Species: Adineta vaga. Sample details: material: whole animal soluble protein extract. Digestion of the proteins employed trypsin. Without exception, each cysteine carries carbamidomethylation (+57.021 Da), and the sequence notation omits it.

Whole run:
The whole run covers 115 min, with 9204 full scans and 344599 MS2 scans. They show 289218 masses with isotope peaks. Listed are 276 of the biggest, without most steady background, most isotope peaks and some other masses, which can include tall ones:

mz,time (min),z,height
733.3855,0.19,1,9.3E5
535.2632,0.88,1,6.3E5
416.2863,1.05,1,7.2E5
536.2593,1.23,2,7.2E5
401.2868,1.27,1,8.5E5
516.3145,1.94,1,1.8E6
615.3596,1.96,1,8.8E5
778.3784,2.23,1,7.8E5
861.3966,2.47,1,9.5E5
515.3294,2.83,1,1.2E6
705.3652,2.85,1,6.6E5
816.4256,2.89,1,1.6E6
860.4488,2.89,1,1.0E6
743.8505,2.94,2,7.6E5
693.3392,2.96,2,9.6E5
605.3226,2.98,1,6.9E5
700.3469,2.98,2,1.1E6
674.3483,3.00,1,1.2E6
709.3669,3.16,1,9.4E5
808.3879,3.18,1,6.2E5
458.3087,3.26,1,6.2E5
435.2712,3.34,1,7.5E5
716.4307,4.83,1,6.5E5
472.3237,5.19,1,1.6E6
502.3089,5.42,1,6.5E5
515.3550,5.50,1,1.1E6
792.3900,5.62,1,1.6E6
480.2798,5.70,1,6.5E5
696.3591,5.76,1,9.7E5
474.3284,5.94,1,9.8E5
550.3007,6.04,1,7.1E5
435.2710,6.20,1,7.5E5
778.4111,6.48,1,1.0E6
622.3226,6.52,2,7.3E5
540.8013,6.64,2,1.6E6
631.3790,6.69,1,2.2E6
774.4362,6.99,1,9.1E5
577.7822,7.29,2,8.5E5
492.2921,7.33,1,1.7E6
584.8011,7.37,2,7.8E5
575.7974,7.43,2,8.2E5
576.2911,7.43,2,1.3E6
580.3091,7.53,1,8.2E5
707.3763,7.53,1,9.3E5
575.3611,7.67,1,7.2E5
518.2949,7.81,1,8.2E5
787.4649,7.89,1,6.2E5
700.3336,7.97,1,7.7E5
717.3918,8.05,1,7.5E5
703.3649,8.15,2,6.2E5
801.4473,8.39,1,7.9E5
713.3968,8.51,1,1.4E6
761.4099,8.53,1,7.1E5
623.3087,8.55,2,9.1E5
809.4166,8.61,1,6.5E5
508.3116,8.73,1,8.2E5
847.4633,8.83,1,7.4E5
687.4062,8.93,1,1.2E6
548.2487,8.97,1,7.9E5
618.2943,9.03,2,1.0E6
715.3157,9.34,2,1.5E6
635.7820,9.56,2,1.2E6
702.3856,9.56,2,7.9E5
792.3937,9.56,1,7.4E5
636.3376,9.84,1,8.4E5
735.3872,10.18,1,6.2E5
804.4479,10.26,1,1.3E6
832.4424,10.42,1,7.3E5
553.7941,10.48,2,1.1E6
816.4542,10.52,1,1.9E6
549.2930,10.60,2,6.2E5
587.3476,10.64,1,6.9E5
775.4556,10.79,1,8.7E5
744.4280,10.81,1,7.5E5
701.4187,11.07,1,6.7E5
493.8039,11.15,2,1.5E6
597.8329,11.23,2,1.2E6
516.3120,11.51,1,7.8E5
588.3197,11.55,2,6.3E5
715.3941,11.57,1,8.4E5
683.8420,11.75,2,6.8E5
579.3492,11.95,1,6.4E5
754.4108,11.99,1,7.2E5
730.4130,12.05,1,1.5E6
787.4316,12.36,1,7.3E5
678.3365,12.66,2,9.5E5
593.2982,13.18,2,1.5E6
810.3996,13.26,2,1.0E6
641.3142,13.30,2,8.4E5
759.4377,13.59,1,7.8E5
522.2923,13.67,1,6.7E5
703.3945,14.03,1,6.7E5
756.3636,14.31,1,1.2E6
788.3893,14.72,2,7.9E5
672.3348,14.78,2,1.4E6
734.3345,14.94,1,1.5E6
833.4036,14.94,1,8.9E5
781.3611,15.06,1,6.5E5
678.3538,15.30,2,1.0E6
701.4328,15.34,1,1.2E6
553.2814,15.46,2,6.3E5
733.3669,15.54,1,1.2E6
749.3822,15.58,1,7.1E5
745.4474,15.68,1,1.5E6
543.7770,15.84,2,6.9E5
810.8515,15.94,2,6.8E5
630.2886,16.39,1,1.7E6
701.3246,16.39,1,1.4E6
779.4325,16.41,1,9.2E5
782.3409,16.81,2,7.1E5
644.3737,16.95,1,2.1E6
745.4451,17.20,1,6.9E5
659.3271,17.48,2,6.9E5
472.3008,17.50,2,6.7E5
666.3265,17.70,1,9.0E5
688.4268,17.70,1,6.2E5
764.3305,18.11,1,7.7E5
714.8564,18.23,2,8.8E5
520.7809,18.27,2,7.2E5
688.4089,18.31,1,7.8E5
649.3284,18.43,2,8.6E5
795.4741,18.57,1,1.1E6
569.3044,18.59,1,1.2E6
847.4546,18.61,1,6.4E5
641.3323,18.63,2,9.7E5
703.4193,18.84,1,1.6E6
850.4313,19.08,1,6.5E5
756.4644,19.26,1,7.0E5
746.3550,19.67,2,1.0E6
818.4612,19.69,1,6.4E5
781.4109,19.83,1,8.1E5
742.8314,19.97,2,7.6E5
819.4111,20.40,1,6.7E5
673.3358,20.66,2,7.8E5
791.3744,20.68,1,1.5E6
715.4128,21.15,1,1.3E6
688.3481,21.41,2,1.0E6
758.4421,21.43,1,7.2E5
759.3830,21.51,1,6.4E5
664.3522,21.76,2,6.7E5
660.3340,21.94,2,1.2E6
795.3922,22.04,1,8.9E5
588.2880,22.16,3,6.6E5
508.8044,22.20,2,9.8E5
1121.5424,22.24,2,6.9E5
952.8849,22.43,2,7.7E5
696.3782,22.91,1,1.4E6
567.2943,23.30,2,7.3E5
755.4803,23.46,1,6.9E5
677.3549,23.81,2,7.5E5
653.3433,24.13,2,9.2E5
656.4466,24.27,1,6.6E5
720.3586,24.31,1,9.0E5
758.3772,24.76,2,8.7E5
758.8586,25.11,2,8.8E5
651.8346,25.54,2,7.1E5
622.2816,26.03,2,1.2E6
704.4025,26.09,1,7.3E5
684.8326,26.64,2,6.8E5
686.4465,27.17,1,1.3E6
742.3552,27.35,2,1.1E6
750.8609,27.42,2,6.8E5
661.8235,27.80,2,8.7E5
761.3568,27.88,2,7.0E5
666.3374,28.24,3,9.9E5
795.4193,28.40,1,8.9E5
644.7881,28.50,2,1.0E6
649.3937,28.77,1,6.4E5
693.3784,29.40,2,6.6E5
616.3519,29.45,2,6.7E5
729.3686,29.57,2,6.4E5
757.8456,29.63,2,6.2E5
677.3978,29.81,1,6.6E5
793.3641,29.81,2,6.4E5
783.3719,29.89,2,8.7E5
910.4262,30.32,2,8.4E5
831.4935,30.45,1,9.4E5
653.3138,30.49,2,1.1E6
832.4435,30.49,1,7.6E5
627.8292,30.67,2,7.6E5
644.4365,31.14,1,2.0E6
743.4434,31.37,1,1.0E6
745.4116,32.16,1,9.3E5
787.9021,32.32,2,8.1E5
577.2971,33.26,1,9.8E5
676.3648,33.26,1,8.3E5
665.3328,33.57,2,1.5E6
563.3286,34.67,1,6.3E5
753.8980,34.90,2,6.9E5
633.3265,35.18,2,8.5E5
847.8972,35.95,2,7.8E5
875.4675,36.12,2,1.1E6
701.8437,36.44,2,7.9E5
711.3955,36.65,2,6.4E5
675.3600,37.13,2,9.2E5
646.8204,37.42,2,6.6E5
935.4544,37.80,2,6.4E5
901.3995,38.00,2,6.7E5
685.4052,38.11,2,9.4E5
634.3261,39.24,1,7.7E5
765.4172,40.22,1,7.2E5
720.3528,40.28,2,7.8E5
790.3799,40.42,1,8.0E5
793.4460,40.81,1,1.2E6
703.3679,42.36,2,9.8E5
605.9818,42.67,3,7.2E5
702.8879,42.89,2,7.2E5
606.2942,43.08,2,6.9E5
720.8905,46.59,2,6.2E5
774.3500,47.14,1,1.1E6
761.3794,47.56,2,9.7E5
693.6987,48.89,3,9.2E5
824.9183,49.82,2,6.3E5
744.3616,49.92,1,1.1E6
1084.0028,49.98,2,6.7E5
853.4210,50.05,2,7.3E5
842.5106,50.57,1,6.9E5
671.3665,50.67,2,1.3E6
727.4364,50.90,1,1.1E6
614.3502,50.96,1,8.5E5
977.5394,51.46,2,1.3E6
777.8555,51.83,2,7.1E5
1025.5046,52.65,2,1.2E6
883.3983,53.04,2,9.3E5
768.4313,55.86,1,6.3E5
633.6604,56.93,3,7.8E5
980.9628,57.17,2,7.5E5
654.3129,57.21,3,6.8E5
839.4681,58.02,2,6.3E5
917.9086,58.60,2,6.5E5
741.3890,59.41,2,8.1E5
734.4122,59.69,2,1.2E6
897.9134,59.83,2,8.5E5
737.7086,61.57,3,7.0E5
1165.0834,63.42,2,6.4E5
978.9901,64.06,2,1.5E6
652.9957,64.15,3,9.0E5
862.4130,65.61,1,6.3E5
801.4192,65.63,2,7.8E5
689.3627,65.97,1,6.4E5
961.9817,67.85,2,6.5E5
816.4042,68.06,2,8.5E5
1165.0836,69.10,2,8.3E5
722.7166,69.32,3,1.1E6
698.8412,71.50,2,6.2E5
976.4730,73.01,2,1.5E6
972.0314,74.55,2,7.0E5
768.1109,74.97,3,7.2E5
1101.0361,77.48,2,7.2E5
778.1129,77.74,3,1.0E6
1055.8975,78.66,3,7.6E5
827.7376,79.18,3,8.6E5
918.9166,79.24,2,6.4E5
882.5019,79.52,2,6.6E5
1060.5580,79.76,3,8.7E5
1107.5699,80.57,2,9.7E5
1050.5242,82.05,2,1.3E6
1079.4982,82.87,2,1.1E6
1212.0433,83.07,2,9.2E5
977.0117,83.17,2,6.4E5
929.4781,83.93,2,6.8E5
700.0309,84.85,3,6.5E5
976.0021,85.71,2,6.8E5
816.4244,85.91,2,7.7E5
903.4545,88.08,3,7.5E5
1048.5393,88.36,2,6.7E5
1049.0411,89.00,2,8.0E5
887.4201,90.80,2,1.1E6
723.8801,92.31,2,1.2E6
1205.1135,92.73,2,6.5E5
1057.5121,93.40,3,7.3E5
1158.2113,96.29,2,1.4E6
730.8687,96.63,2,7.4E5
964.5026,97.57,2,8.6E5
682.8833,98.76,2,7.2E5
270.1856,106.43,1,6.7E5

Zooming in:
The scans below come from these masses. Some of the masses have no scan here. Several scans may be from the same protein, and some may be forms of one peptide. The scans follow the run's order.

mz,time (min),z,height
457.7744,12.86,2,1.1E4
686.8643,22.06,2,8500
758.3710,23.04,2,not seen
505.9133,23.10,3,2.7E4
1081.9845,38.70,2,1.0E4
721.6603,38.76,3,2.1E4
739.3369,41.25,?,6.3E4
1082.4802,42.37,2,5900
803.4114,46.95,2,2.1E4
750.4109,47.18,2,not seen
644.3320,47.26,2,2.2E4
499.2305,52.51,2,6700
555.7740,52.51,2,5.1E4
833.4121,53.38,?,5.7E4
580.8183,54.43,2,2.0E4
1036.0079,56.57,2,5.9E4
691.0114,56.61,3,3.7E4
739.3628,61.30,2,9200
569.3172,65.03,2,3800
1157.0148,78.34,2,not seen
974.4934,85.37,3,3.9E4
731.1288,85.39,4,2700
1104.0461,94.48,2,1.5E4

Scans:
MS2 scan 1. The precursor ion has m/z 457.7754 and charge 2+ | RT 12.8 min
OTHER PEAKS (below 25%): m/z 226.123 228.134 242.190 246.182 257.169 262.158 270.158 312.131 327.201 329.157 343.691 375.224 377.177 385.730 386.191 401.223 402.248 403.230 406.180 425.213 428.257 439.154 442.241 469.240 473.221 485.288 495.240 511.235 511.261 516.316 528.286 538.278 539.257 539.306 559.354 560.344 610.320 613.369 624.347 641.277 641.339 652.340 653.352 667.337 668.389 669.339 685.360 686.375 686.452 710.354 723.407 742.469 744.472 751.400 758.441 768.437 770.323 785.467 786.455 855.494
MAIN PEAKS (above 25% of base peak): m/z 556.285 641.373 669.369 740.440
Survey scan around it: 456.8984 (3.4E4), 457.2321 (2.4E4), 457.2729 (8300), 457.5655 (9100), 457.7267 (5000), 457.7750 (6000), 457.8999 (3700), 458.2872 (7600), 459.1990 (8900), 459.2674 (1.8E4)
ID: RGDLNLVK (confidence 0.85); alternatively anything else (confidence 0.15)
From: Coatomer subunit beta' (EDS130_LOCUS9459, A0A813Z7S6, Adineta ricciae)
Assigned peaks: int LN at 228.134, y2 at 246.182, b3-NH3 at 312.131, int NLV at 327.201, b3 at 329.157, b4-NH3 at 425.213, b4 at 442.241, a5 at 528.286, b5-H2O at 538.278, b5-NH3 at 539.257, b5 at 556.285, a6 at 641.373, b6-NH3 at 652.340, b6 at 669.369, a7 at 740.440, y7 at 758.441, b7 at 768.437

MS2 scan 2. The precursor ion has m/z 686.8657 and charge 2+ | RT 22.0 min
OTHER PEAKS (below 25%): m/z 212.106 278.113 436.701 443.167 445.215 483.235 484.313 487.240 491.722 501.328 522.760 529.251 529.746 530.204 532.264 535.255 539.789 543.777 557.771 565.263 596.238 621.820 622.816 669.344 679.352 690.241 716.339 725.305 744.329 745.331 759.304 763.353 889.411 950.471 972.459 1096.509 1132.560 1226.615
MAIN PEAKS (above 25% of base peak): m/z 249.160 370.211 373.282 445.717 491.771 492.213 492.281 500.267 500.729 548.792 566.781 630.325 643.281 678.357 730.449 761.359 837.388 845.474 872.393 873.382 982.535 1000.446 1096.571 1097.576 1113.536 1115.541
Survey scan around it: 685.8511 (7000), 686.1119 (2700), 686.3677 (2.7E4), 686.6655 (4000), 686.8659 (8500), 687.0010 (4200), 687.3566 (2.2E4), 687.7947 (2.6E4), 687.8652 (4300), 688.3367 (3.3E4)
ID: IYNHDTQQLIK (confidence 0.99)
From: Coatomer subunit beta' (EDS130_LOCUS9459, A0A813Z7S6, Adineta ricciae)
Assigned peaks: a2 at 249.160, int YN at 278.113, int QQL at 370.211, y3 at 373.282, b7^2 at 436.701, y4-NH3 at 484.313, b8-H2O^2 at 491.722, y8^2 at 491.771, b8-NH3^2 at 492.213, b8^2 at 500.729, int YNHD at 530.204, y9-H2O^2 at 539.789, y9^2 at 548.792, y10^2 at 630.325, b5 at 643.281, parent-NH3^2 at 678.357, a6 at 716.339, y6 at 730.449, b6 at 744.329, y7 at 845.474, b7 at 872.393, a8 at 972.459, y8 at 982.535, b8 at 1000.446, b9-NH3 at 1096.509, y9 at 1096.571, y9 13C at 1097.576, b9 at 1113.536, b10 at 1226.615

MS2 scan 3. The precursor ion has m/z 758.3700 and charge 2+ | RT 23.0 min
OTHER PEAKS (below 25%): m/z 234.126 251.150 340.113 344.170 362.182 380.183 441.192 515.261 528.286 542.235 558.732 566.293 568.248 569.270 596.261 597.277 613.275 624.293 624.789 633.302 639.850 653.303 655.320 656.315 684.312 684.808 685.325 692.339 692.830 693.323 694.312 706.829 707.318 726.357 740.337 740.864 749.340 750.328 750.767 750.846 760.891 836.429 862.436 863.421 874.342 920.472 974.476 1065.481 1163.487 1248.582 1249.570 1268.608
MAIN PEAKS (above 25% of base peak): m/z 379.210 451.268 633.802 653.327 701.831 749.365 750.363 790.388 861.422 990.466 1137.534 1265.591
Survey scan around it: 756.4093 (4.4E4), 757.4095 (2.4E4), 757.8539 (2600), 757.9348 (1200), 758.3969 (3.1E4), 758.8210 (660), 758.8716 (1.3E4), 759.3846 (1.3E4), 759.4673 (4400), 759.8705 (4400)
ID: LHQFEAHSDYIR (confidence 0.50); alternatively IHQFEAHSDYIR (confidence 0.50)
Leucine and isoleucine cannot be told apart here.
From: Coatomer subunit beta' (EDS130_LOCUS9459, A0A813Z7S6, Adineta ricciae)
Assigned peaks for the leading candidate: b2 at 251.150, b3-NH3 at 362.182, b3 at 379.210, y3 at 451.268, int HQFE at 542.235, y4 at 566.293, y9^2 at 569.270, y10-H2O^2 at 624.293, y10-NH3^2 at 624.789, y10^2 at 633.302, y5 at 653.327, b5 at 655.320, y11-H2O^2 at 692.830, y11-NH3^2 at 693.323, y11^2 at 701.831, b6 at 726.357, parent-H2O^2 at 749.365, y6 at 790.388, y7 at 861.422, b7 at 863.421, y8 at 990.466, b9 at 1065.481, y9 at 1137.534, y10 at 1265.591

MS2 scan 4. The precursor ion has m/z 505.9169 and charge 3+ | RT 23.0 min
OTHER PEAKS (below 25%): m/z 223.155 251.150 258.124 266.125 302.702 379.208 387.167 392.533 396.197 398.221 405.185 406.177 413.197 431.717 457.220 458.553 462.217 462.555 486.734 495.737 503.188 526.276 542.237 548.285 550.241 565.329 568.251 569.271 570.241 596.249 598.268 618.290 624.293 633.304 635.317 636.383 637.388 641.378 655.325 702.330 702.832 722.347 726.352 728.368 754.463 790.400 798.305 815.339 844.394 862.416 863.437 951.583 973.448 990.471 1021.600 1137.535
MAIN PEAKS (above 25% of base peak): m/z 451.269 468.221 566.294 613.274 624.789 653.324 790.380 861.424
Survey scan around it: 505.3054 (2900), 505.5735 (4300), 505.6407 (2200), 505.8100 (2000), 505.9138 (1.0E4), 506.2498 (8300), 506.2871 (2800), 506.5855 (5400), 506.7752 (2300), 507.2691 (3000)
ID: LHQFEAHSDYIR (confidence 0.50); alternatively IHQFEAHSDYIR (confidence 0.50)
Leucine and isoleucine cannot be told apart here.
From: Coatomer subunit beta' (EDS130_LOCUS9459, A0A813Z7S6, Adineta ricciae)
Assigned peaks for the leading candidate: a2 at 223.155, b2 at 251.150, int HQ at 266.125, b3 at 379.208, int HQF at 413.197, y3 at 451.269, y11^3 at 468.221, y8-H2O^2 at 486.734, y8^2 at 495.737, int HSDY at 503.188, b4 at 526.276, int HQFE at 542.237, y4-H2O at 548.285, y4 at 566.294, y9^2 at 569.271, y10-H2O^2 at 624.293, y10-NH3^2 at 624.789, y10^2 at 633.304, y5-H2O at 635.317, y5 at 653.324, b5 at 655.325, b6 at 726.352, y6 at 790.380, y7-NH3 at 844.394, y7 at 861.424, y8-NH3 at 973.448, y8 at 990.471, y9 at 1137.535

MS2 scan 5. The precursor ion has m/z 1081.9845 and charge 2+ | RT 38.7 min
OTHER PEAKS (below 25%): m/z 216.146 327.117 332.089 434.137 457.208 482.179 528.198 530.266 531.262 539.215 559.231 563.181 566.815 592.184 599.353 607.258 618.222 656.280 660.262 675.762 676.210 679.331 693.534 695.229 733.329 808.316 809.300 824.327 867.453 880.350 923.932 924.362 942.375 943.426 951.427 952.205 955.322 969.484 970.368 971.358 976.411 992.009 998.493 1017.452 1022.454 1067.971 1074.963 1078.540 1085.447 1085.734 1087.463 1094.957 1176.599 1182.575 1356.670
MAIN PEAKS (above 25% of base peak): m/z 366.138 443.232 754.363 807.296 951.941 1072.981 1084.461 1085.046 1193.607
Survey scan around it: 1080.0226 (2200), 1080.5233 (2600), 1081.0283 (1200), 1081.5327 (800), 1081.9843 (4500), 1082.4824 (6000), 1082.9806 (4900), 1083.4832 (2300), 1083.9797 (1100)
ID: EMGSCEIYPQTLSHSPNGR (confidence 0.90)
From: Coatomer subunit beta' (EDS130_LOCUS9459, A0A813Z7S6, Adineta ricciae)
Assigned peaks: int GSCE at 434.137, y4 at 443.232, y5 at 530.266, b6-H2O at 676.210, y7 at 754.363, b7 at 807.296, y8 at 867.453, a8 at 942.375, y17-NH3^2 at 943.426, y17^2 at 951.941, b8 at 970.368, y18^2 at 1017.452, parent-H2O^2 at 1072.981, y10-H2O at 1078.540, y11-NH3 at 1176.599, y11 at 1193.607, y12 at 1356.670

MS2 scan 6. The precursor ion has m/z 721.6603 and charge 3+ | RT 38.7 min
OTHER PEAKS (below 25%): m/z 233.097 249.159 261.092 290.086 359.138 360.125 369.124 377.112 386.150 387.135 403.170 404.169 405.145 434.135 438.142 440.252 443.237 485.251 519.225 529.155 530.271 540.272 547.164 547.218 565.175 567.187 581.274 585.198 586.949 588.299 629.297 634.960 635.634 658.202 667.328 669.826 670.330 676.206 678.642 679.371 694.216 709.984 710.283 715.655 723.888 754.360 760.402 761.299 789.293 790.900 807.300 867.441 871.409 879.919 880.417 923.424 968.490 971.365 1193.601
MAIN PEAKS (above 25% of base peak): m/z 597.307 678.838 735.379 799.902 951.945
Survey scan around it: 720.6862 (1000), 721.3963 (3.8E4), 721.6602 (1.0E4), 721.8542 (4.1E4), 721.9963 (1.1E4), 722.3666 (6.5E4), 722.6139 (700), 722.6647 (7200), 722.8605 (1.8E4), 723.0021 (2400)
Same neutral mass as scan 5, at another charge and at about the same time. Shared peaks include scan 5's b7, y4, y5, y7, y8, y11 and y17^2.
ID: EMGSCEIYPQTLSHSPNGR (confidence 0.99)
From: Coatomer subunit beta' (EDS130_LOCUS9459, A0A813Z7S6, Adineta ricciae)
Assigned peaks: a2 at 233.097, b2 at 261.092, int SCE at 377.112, b4-H2O at 387.135, b4 at 405.145, int GSCE at 434.135, int PQTL at 440.252, y4 at 443.237, y5 at 530.271, y10-NH3^2 at 540.272, b5-H2O at 547.164, b5 at 565.175, y11-H2O^2 at 588.299, y11^2 at 597.307, y17^3 at 634.960, y6 at 667.328, y12-H2O^2 at 669.826, y12-NH3^2 at 670.330, b6-H2O at 676.206, y18^3 at 678.642, y12^2 at 678.838, b6 at 694.216, parent-H2O^3 at 715.655, y13^2 at 735.379, y7 at 754.360, b7-H2O at 789.293, y14-H2O^2 at 790.900, y14^2 at 799.902, b7 at 807.300, y8 at 867.441, y15-NH3^2 at 871.409, y15^2 at 879.919, y15^2 13C at 880.417, y16^2 at 923.424, y17^2 at 951.945, y9 at 968.490, y11 at 1193.601

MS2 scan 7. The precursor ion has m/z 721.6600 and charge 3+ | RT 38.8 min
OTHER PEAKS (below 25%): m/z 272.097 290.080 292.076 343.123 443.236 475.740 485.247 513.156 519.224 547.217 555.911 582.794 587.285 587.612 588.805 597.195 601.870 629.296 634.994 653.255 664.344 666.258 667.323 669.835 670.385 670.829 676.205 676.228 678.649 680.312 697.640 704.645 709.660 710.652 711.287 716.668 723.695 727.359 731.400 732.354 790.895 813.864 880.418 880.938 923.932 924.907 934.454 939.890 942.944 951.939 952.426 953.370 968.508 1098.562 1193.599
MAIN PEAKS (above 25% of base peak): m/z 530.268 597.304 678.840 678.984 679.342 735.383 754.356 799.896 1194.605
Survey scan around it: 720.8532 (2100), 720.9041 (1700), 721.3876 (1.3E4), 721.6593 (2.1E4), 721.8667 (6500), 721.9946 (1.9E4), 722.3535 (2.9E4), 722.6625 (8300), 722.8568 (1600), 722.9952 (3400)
Same precursor as scan 6 and at about the same time. The peaks in common include scan 6's y7, y9, y11, y11^2, y12^2, y13^2, y14^2 and y17^2.
ID: EMGSCEIYPQTLSHSPNGR (confidence 0.99)
From: Coatomer subunit beta' (EDS130_LOCUS9459, A0A813Z7S6, Adineta ricciae)
Assigned peaks: int CE at 290.080, y4 at 443.236, y9-H2O^2 at 475.740, y5 at 530.268, y11^2 at 597.304, int PQTLSH at 664.344, y6 at 667.323, y12-H2O^2 at 669.835, b6-H2O at 676.205, y12^2 at 678.840, y12^2 13C at 679.342, y13^2 at 735.383, y7 at 754.356, y14-H2O^2 at 790.895, y14^2 at 799.896, y17-H2O^2 at 942.944, y17^2 at 951.939, y9 at 968.508, y11 at 1193.599

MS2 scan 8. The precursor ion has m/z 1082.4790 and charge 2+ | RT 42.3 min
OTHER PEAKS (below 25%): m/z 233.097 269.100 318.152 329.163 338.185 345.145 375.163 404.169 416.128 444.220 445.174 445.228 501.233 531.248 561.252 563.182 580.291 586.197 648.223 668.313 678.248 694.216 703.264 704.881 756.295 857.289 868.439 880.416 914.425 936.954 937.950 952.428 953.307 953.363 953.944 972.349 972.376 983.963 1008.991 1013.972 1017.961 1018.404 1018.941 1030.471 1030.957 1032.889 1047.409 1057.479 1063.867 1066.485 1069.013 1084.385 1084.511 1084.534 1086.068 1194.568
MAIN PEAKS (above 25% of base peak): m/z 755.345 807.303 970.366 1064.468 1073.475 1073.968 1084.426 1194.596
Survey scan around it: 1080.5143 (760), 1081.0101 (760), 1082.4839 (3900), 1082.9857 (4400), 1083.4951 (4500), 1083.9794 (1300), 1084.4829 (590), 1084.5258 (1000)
Compared with scan 6, the neutral mass is about 0.98 Da heavier. Recurring here: scan 6's b6 and b7. Shifted by that mass: that scan's y4 to 444.220, y5 to 531.248, y6 to 668.313, y7 to 755.345, y8 to 868.439.
ID: EMGSCEIYPQTLSHSPN[Deamidated]GR (confidence 0.75); alternatively anything else (confidence 0.25)
From: Coatomer subunit beta' (EDS130_LOCUS9459, A0A813Z7S6, Adineta ricciae), if the peptide is right
Assigned peaks: a2 at 233.097, int LSH at 338.185, y4 at 444.220, y5 at 531.248, y6 at 668.313, b6 at 694.216, y7 at 755.345, b7 at 807.303, y8 at 868.439, y15^2 at 880.416, y17^2 at 952.428, b8 at 970.366, y18^2 at 1017.961, parent-H2O^2 at 1073.475, parent-NH3^2 at 1073.968, y11 at 1194.596

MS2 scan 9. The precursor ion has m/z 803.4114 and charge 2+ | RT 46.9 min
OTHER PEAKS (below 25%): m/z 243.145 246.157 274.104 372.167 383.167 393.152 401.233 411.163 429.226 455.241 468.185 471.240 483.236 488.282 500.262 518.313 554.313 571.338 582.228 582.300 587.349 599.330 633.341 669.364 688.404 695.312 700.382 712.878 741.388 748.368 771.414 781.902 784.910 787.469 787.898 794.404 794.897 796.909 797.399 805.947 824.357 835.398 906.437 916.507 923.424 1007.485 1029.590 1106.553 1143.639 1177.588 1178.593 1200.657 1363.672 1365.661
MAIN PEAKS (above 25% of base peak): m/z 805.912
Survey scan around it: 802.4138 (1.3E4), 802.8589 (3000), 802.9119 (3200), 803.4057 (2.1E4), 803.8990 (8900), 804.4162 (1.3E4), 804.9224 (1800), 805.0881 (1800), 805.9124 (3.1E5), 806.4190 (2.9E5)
ID: KNWAVTASDDMLVR (confidence 0.99)
From: Coatomer subunit beta' (EDS130_LOCUS9459, A0A813Z7S6, Adineta ricciae)
Assigned peaks: b2 at 243.145, int ASD at 274.104, int NWA at 372.167, a3 at 401.233, b3 at 429.226, b4-NH3 at 483.236, b4 at 500.262, y4 at 518.313, a5 at 571.338, b5-NH3 at 582.300, b5 at 599.330, y5 at 633.341, b6 at 700.382, y6 at 748.368, b7 at 771.414, parent-H2O^2 at 794.404, parent-NH3^2 at 794.897, y7 at 835.398, y8 at 906.437, y9 at 1007.485, y10 at 1106.553, y11 at 1177.588, y11 13C at 1178.593, y12 at 1363.672

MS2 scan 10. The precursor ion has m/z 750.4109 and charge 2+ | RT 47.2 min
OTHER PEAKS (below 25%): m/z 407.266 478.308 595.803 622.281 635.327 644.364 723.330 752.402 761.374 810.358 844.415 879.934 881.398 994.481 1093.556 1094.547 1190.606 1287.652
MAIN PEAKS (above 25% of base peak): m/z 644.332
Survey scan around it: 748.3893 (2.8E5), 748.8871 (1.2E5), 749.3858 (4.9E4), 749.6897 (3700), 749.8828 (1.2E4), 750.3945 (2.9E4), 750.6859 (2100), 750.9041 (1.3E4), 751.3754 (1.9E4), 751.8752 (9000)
ID: LVPPVLASTASSSDR (confidence 0.99)
From: Coatomer subunit beta' (EDS130_LOCUS9459, A0A813Z7S6, Adineta ricciae)
Assigned peaks: b4 at 407.266, y12^2 at 595.803, y6 at 622.281, y13-H2O^2 at 635.327, y13^2 at 644.332, y7 at 723.330, y8 at 810.358, y9 at 881.398, y10 at 994.481, y11 at 1093.556, y12 at 1190.606, y13 at 1287.652

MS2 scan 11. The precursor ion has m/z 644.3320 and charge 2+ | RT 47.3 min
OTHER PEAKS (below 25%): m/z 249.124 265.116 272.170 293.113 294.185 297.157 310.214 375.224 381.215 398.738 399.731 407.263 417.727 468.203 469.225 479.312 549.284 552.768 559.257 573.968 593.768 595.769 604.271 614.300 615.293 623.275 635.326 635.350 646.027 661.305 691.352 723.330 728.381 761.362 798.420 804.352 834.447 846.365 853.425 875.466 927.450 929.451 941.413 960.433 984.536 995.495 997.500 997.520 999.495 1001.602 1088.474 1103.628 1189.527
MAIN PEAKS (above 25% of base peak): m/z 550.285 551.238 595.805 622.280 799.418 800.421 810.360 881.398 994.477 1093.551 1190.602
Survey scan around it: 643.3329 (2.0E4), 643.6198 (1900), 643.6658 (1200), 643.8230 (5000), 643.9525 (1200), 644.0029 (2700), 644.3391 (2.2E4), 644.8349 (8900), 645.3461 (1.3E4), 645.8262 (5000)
Compared with scan 10, this peptide measures about 212.16 Da lighter. Shared peaks include scan 10's y6, y7, y8, y9, y10, y11, y12 and y12^2.
ID: PPVLASTASSSDR (confidence 0.99)
From: Coatomer subunit beta' (EDS130_LOCUS9459, A0A813Z7S6, Adineta ricciae)
Assigned peaks: b3 at 294.185, int PVL at 310.214, b4 at 407.263, y5 at 551.238, y12^2 at 595.805, y6-H2O at 604.271, y6 at 622.280, parent-H2O^2 at 635.326, y7 at 723.330, y8 at 810.360, y9 at 881.398, y10 at 994.477, y11 at 1093.551, y12 at 1190.602

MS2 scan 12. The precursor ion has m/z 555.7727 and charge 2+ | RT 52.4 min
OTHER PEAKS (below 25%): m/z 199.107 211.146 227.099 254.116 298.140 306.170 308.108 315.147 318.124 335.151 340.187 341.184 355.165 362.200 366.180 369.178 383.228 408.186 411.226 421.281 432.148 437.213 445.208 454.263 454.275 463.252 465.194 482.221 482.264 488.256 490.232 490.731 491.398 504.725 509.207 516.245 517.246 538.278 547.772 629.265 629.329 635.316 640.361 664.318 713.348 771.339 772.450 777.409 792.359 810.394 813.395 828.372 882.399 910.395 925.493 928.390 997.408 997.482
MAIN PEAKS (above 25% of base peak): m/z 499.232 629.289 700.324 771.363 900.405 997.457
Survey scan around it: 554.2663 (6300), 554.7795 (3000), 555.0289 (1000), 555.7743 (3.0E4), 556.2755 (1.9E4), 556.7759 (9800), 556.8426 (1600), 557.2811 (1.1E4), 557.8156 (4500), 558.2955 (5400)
ID: IPEAAFFCR (confidence 0.50); alternatively LPEAAFFCR (confidence 0.50)
Leucine and isoleucine cannot be told apart here.
From: Coatomer subunit beta' (EDS130_LOCUS9459, A0A813Z7S6, Adineta ricciae)
Assigned peaks for the leading candidate: b2 at 211.146, int PEA at 298.140, int FC at 308.108, y4^2 at 315.147, y2-NH3 at 318.124, y2 at 335.151, b3 at 340.187, int AFF at 366.180, int PEAA at 369.178, a4 at 383.228, b4 at 411.226, y3-NH3 at 465.194, y3 at 482.221, b5 at 482.264, y8-H2O^2 at 490.232, y8^2 at 499.232, int PEAAF at 516.245, y4 at 629.289, b6 at 629.329, y5 at 700.324, y6 at 771.363, y7-H2O at 882.399, y7 at 900.405, y8 at 997.457

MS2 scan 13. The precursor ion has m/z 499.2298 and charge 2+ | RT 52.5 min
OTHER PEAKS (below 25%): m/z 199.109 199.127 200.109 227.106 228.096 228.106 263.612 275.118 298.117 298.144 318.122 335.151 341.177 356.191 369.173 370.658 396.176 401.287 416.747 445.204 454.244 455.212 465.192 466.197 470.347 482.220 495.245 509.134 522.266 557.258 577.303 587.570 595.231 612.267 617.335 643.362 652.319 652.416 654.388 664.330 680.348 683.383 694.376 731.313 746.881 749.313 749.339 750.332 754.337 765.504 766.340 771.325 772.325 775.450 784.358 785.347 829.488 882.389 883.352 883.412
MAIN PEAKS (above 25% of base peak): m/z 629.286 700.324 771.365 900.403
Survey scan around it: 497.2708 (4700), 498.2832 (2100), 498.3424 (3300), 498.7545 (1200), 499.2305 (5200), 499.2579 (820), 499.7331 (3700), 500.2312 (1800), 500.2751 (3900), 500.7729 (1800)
ID: PEAAFFCR (confidence 0.99)
From: Coatomer subunit beta' (EDS130_LOCUS9459, A0A813Z7S6, Adineta ricciae)
Assigned peaks: a2 at 199.109, b2 at 227.106, b3 at 298.144, y2-NH3 at 318.122, y2 at 335.151, b4 at 369.173, y3-NH3 at 465.192, y3 at 482.220, y4-NH3 at 612.267, y4 at 629.286, y5 at 700.324, y6-NH3 at 754.337, y6 at 771.365, y7-H2O at 882.389, y7 at 900.403

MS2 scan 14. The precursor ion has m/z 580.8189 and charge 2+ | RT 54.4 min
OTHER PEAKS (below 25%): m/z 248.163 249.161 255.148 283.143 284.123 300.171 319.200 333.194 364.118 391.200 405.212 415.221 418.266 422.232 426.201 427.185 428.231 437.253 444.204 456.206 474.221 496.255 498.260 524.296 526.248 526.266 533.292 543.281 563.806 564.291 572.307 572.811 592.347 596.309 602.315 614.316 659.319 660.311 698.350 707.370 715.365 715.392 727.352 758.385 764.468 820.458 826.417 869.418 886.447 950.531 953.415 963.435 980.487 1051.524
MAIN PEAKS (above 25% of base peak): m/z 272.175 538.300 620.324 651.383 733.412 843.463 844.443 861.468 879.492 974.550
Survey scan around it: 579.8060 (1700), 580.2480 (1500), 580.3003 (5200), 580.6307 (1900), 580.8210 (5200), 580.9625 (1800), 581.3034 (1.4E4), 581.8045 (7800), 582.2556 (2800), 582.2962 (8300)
ID: WLQLSDVATK (confidence 0.99)
From: Coatomer subunit beta' (EDS130_LOCUS9459, A0A813Z7S6, Adineta ricciae)
Assigned peaks: y2 at 248.163, a2 at 272.175, b2 at 300.171, y3 at 319.200, int LSDV at 415.221, y4 at 418.266, y8-H2O^2 at 422.232, b3 at 428.231, y5 at 533.292, parent-NH3^2 at 572.307, y6-H2O at 602.315, y6 at 620.324, y7-H2O at 715.392, y7 at 733.412, y8-H2O at 843.463, y8-NH3 at 844.443, y8 at 861.468, y9 at 974.550

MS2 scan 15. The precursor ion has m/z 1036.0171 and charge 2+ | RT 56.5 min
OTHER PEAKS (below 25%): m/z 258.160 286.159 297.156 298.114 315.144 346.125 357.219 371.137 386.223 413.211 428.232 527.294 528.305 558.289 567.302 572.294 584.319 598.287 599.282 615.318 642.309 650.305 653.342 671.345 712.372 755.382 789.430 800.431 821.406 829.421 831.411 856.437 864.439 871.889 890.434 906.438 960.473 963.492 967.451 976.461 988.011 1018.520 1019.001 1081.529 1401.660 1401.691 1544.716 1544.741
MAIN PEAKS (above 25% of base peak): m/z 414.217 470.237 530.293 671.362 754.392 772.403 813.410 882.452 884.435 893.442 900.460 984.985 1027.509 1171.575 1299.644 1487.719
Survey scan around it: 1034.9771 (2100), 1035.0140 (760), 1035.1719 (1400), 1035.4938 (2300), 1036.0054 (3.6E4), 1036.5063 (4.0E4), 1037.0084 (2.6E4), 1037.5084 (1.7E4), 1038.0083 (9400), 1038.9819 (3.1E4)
ID: VWQLGSTQPNFTLEGHEK (confidence 0.99)
From: Coatomer subunit beta' (EDS130_LOCUS9459, A0A813Z7S6, Adineta ricciae)
Assigned peaks: a2 at 258.160, b2 at 286.159, int WQ at 315.144, a3 at 386.223, y3 at 413.211, b3 at 414.217, int WQL at 428.232, y4 at 470.237, b4 at 527.294, b5-NH3 at 567.302, b5 at 584.319, y5 at 599.282, b6-H2O at 653.342, b6 at 671.345, y6 at 712.372, b7-H2O at 754.392, b7-NH3 at 755.382, b7 at 772.403, y7 at 813.410, y15^2 at 829.421, b8-H2O at 882.452, y16-H2O^2 at 884.435, y16^2 at 893.442, b8 at 900.460, y8 at 960.473, parent-NH3^2 at 1027.509, y10 at 1171.575, y11 at 1299.644, y13 at 1487.719, y14 at 1544.741

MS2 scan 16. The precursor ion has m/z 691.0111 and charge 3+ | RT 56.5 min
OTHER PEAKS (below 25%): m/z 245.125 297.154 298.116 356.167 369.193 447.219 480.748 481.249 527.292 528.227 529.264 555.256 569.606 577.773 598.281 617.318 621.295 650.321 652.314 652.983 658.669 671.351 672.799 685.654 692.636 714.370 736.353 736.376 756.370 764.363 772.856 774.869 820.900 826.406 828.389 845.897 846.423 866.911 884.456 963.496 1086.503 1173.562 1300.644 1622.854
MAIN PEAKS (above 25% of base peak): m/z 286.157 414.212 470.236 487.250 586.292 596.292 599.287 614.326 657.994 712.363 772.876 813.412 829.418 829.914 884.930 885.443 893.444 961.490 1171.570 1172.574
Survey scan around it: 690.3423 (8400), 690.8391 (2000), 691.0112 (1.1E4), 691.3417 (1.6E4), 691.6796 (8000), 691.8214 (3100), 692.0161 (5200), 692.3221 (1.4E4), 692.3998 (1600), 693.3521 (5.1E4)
The same neutral mass as scan 15, in a different charge state and at about the same time. Shared peaks include that scan's b6, y4, y5, y6, y7, y10, y15^2 and y16^2.
ID: VWQLGSTQPNFTLEGHEK (confidence 0.99)
From: Coatomer subunit beta' (EDS130_LOCUS9459, A0A813Z7S6, Adineta ricciae)
Assigned peaks: b2 at 286.157, b3 at 414.212, y4 at 470.236, y8^2 at 480.748, y8^2 13C at 481.249, b4 at 527.292, y10-NH3^2 at 577.773, y10^2 at 586.292, y5 at 599.287, y11^2 at 650.321, y17^3 at 657.994, b6 at 671.351, y6 at 712.363, y14-NH3^2 at 764.363, y14^2 at 772.876, y7 at 813.412, y15-NH3^2 at 820.900, y15^2 at 829.418, y15^2 13C at 829.914, y16-NH3^2 at 884.930, y16^2 at 893.444, y10 at 1171.570, y10 13C at 1172.574

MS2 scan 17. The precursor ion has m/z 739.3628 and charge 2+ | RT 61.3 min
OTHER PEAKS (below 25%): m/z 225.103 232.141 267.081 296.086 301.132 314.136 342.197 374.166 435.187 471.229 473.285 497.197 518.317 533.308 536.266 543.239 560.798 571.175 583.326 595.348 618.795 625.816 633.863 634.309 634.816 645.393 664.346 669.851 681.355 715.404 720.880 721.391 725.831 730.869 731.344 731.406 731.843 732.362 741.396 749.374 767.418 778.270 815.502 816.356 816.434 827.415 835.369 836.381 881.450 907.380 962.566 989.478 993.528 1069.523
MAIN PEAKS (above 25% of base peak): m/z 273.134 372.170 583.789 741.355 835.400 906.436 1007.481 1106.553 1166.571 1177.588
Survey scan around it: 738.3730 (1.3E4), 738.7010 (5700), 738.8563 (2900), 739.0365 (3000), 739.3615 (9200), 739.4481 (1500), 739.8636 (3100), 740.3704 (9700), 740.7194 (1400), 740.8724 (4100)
Against scan 9, this peptide measures about 128.10 Da lighter. Shared peaks include that scan's y4, y7, y8, y9, y10 and y11. Shifted by that mass: scan 9's b3 to 301.132 (b2 here), b4 to 372.170 (b3 here), b5 to 471.229 (b4 here).
ID: NWAVTASDDMLVR (confidence 0.99)
From: Coatomer subunit beta' (EDS130_LOCUS9459, A0A813Z7S6, Adineta ricciae)
Assigned peaks: a2 at 273.134, b2 at 301.132, b3 at 372.170, b4 at 471.229, y4 at 518.317, y6-NH3 at 731.344, y7 at 835.400, y8 at 906.436, y9-H2O at 989.478, y9 at 1007.481, y10 at 1106.553, y11 at 1177.588

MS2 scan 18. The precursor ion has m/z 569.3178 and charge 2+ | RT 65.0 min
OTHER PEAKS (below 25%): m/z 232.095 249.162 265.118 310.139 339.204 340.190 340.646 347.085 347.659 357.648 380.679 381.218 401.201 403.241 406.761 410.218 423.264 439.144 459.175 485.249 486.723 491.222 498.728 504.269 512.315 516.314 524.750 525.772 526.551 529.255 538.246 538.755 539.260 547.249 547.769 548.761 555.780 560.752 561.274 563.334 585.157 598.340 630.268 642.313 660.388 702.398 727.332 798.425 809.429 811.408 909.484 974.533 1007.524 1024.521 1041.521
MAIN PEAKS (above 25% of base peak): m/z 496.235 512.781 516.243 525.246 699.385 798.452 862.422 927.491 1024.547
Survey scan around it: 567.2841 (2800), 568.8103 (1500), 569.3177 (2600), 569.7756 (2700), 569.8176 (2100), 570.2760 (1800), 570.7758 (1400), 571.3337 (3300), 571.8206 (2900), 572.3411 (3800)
ID: IPEVTIYFR (confidence 0.99)
From: asparaginase (BJG266_LOCUS3072, A0A813Q5D3, Adineta steineri)
Assigned peaks: b3 at 340.190, y3 at 485.249, y8-NH3^2 at 504.269, y8^2 at 512.781, y4 at 598.340, y5 at 699.385, y6 at 798.452, y7-H2O at 909.484, y7 at 927.491, y8-NH3 at 1007.524, y8 at 1024.547

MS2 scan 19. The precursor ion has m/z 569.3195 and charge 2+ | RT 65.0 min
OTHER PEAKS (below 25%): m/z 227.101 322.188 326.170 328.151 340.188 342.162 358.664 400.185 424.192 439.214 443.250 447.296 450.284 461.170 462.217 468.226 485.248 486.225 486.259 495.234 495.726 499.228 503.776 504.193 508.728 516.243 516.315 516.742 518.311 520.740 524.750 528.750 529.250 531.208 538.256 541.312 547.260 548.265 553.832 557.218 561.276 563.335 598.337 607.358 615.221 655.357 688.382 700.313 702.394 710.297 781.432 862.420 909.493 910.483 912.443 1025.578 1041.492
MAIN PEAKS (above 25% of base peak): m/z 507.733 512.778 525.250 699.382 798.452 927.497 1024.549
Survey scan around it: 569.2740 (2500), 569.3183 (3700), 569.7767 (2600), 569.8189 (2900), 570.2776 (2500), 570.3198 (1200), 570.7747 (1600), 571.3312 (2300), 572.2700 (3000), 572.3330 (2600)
Same precursor as scan 18 and at about the same time. The peaks in common include that scan's b3, y3, y4, y5, y6, y7, y8 and y8^2.
ID: IPEVTIYFR (confidence 0.99)
From: asparaginase (BJG266_LOCUS3072, A0A813Q5D3, Adineta steineri)
Assigned peaks: int PE at 227.101, y2 at 322.188, int PEV at 326.170, b3 at 340.188, int EVTI at 443.250, y3-NH3 at 468.226, y3 at 485.248, y8-H2O^2 at 503.776, y8^2 at 512.778, y4 at 598.337, y5 at 699.382, y6-NH3 at 781.432, y6 at 798.452, y7-H2O at 909.493, y7 at 927.497, y8 at 1024.549

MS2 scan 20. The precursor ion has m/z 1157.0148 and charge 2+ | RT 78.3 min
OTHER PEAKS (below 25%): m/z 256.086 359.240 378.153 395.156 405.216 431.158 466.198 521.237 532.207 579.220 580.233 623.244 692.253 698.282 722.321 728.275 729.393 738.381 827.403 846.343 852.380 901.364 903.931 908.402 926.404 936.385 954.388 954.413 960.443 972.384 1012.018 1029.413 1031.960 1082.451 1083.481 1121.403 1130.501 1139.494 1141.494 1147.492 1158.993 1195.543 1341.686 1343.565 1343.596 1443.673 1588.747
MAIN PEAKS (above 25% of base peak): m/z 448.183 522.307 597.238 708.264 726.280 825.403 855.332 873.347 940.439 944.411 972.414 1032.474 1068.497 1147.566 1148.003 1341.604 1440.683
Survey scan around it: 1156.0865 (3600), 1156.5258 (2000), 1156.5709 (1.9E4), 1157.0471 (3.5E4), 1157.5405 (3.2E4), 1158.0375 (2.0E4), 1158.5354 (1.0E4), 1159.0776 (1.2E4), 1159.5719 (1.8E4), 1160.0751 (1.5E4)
ID: SYGSAMEFVWSQDSSEYAIR (confidence 0.99)
From: Coatomer subunit beta' (EDS130_LOCUS9459, A0A813Z7S6, Adineta ricciae)
Assigned peaks: y3 at 359.240, b4 at 395.156, b5-H2O at 448.183, b5 at 466.198, y4 at 522.307, b6-H2O at 579.220, b6 at 597.238, a7 at 698.282, b7-H2O at 708.264, b7 at 726.280, y6 at 738.381, y7 at 825.403, b8-H2O at 855.332, b8 at 873.347, y8 at 940.439, b9-H2O at 954.413, b9 at 972.414, y18^2 at 1031.960, y9 at 1068.497, parent-H2O^2 at 1148.003, y11 at 1341.604, y12 at 1440.683

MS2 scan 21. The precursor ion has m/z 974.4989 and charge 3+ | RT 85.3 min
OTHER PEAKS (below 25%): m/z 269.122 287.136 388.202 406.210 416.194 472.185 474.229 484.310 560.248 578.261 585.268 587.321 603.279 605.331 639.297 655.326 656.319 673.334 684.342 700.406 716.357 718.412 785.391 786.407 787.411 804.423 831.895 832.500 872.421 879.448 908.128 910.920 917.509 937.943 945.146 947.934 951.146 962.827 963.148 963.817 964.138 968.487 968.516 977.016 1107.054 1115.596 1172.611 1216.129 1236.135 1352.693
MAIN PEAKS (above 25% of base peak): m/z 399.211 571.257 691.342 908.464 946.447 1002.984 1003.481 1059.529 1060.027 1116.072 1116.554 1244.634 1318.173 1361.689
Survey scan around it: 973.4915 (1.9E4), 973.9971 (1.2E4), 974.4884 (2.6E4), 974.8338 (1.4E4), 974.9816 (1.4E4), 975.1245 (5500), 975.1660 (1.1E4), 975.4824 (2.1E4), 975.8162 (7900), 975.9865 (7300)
ID: AQSFGSLILLASASSDKQ[Deamidated]LMSTIGDHSR (confidence 0.95)
From: Coatomer subunit beta' (EDS130_LOCUS9459, A0A813Z7S6, Adineta ricciae)
Assigned peaks: b3-H2O at 269.122, b3 at 287.136, y3 at 399.211, b4-H2O at 416.194, b6-H2O at 560.248, y5 at 571.257, b6 at 578.261, b7-H2O at 673.334, y6 at 684.342, b7 at 691.342, y7 at 785.391, b8-H2O at 786.407, b8-NH3 at 787.411, b8 at 804.423, y15^2 at 831.895, y8 at 872.421, y26^3 at 908.128, y26^3 13C at 908.464, y17^2 at 910.920, b9 at 917.509, y18-NH3^2 at 937.943, y18^2 at 946.447, parent-H2O^3 at 968.487, y19^2 at 1002.984, y19^2 13C at 1003.481, y20^2 at 1059.529, b21-H2O^2 at 1060.027, y21-H2O^2 at 1107.054, y21^2 at 1116.072, y10 at 1116.554, y22^2 at 1172.611, y23^2 at 1216.129, y24-NH3^2 at 1236.135, y24^2 at 1244.634, y25^2 at 1318.173, y26-H2O^2 at 1352.693, y26^2 at 1361.689

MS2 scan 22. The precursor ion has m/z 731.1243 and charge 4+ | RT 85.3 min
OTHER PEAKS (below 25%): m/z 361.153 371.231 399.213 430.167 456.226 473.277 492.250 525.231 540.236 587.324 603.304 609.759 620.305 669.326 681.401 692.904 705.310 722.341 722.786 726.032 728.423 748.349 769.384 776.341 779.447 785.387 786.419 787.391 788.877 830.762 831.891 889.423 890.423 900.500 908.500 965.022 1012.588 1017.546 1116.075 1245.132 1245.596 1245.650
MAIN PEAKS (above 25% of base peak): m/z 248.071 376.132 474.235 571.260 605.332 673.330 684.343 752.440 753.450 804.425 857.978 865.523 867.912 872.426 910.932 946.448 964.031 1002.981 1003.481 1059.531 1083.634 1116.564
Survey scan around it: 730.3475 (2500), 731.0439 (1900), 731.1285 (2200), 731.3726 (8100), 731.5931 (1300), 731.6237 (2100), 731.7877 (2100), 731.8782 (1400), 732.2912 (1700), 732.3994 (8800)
The same neutral mass as scan 21, at another charge and at about the same time. Recurring here: scan 21's y8, y10, y15^2, y17^2, y18^2, y19^2, y20^2 and y21^2.
ID: AQSFGSLILLASASSDKQ[Deamidated]LMSTIGDHSR (confidence 0.95)
From: Coatomer subunit beta' (EDS130_LOCUS9459, A0A813Z7S6, Adineta ricciae)
Assigned peaks: int KQ[Deamidated]L at 371.231, y3 at 399.213, y5 at 571.260, b7-H2O at 673.330, y6 at 684.343, y7 at 785.387, b8-H2O at 786.419, b8-NH3 at 787.391, b8 at 804.425, y15^2 at 831.891, y8 at 872.426, b9-NH3 at 900.500, y17^2 at 910.932, y18^2 at 946.448, y19^2 at 1002.981, y9 at 1003.481, b10-H2O at 1012.588, y20^2 at 1059.531, b11-H2O at 1083.634, y21^2 at 1116.075, y10 at 1116.564, y11 at 1245.596

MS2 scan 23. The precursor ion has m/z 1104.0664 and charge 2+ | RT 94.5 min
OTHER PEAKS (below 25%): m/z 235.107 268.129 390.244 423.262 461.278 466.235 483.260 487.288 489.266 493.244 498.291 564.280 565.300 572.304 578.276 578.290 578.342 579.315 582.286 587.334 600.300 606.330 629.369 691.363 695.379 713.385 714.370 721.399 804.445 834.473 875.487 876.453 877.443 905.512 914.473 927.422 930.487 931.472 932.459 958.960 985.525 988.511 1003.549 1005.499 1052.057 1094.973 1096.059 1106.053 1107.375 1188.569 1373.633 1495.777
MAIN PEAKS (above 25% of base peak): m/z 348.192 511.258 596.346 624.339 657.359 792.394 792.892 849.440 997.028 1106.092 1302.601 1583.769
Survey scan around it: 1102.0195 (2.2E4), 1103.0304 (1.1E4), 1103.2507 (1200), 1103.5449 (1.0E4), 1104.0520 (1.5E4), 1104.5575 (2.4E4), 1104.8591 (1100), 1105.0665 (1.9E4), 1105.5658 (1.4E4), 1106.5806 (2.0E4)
ID: SFLYLPLANEECIAYYIK (confidence 0.99)
From: asparaginase (BJG266_LOCUS3072, A0A813Q5D3, Adineta steineri)
Assigned peaks: b2 at 235.107, b3 at 348.192, y3 at 423.262, a4 at 483.260, int LYLP at 487.288, b4-H2O at 493.244, b4 at 511.258, a5 at 596.346, b5-H2O at 606.330, b5 at 624.339, y5 at 657.359, b6 at 721.399, y13^2 at 792.394, y13^2 13C at 792.892, b7 at 834.473, b8 at 905.512, y7 at 930.487, y9 at 1188.569, y10 at 1302.601, y11 at 1373.633, y13 at 1583.769

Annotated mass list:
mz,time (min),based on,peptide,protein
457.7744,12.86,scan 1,RGDLNLVK,Coatomer subunit beta' (A0A813Z7S6)
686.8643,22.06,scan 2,IYNHDTQQLIK,Coatomer subunit beta' (A0A813Z7S6)
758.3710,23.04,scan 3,LHQFEAHSDYIR (I or L uncertain),Coatomer subunit beta' (A0A813Z7S6)
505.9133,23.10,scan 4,LHQFEAHSDYIR (I or L uncertain),Coatomer subunit beta' (A0A813Z7S6)
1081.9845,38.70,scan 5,EMGSCEIYPQTLSHSPNGR,Coatomer subunit beta' (A0A813Z7S6)
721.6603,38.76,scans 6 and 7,EMGSCEIYPQTLSHSPNGR,Coatomer subunit beta' (A0A813Z7S6)
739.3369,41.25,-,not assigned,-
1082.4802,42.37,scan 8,EMGSCEIYPQTLSHSPN[Deamidated]GR (uncertain),"Coatomer subunit beta' (A0A813Z7S6), if the peptide is right"
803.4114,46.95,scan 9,KNWAVTASDDMLVR,Coatomer subunit beta' (A0A813Z7S6)
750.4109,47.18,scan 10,LVPPVLASTASSSDR,Coatomer subunit beta' (A0A813Z7S6)
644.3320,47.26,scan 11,PPVLASTASSSDR,Coatomer subunit beta' (A0A813Z7S6)
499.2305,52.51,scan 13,PEAAFFCR,Coatomer subunit beta' (A0A813Z7S6)
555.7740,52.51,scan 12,IPEAAFFCR (I or L uncertain),Coatomer subunit beta' (A0A813Z7S6)
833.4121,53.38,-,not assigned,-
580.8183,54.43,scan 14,WLQLSDVATK,Coatomer subunit beta' (A0A813Z7S6)
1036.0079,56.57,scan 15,VWQLGSTQPNFTLEGHEK,Coatomer subunit beta' (A0A813Z7S6)
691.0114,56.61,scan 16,VWQLGSTQPNFTLEGHEK,Coatomer subunit beta' (A0A813Z7S6)
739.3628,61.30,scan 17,NWAVTASDDMLVR,Coatomer subunit beta' (A0A813Z7S6)
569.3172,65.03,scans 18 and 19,IPEVTIYFR,asparaginase (A0A813Q5D3)
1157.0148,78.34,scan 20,SYGSAMEFVWSQDSSEYAIR,Coatomer subunit beta' (A0A813Z7S6)
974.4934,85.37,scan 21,AQSFGSLILLASASSDKQ[Deamidated]LMSTIGDHSR,Coatomer subunit beta' (A0A813Z7S6)
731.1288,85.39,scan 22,AQSFGSLILLASASSDKQ[Deamidated]LMSTIGDHSR,Coatomer subunit beta' (A0A813Z7S6)
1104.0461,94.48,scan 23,SFLYLPLANEECIAYYIK,asparaginase (A0A813Q5D3)

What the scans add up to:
- Scans 1, 2, 3, 4, 5, 6, 7, 9, 10, 11, 12, 13, 14, 15, 16, 17, 20, 21 and 22: 14 peptides of Coatomer subunit beta' (EDS130_LOCUS9459, A0A813Z7S6, Adineta ricciae). These scans cover residues 41-51, 69-82, 92-103, 169-186, 349-367, 389-408, 671-688, 694-721, 752-760 and 913-927 of its 1012 residues. Scan 8 may belong here too.
- Scans 18, 19 and 23: 2 peptides of asparaginase (BJG266_LOCUS3072, A0A813Q5D3, Adineta steineri). These scans cover residues 98-115 and 207-215 of its 638 residues.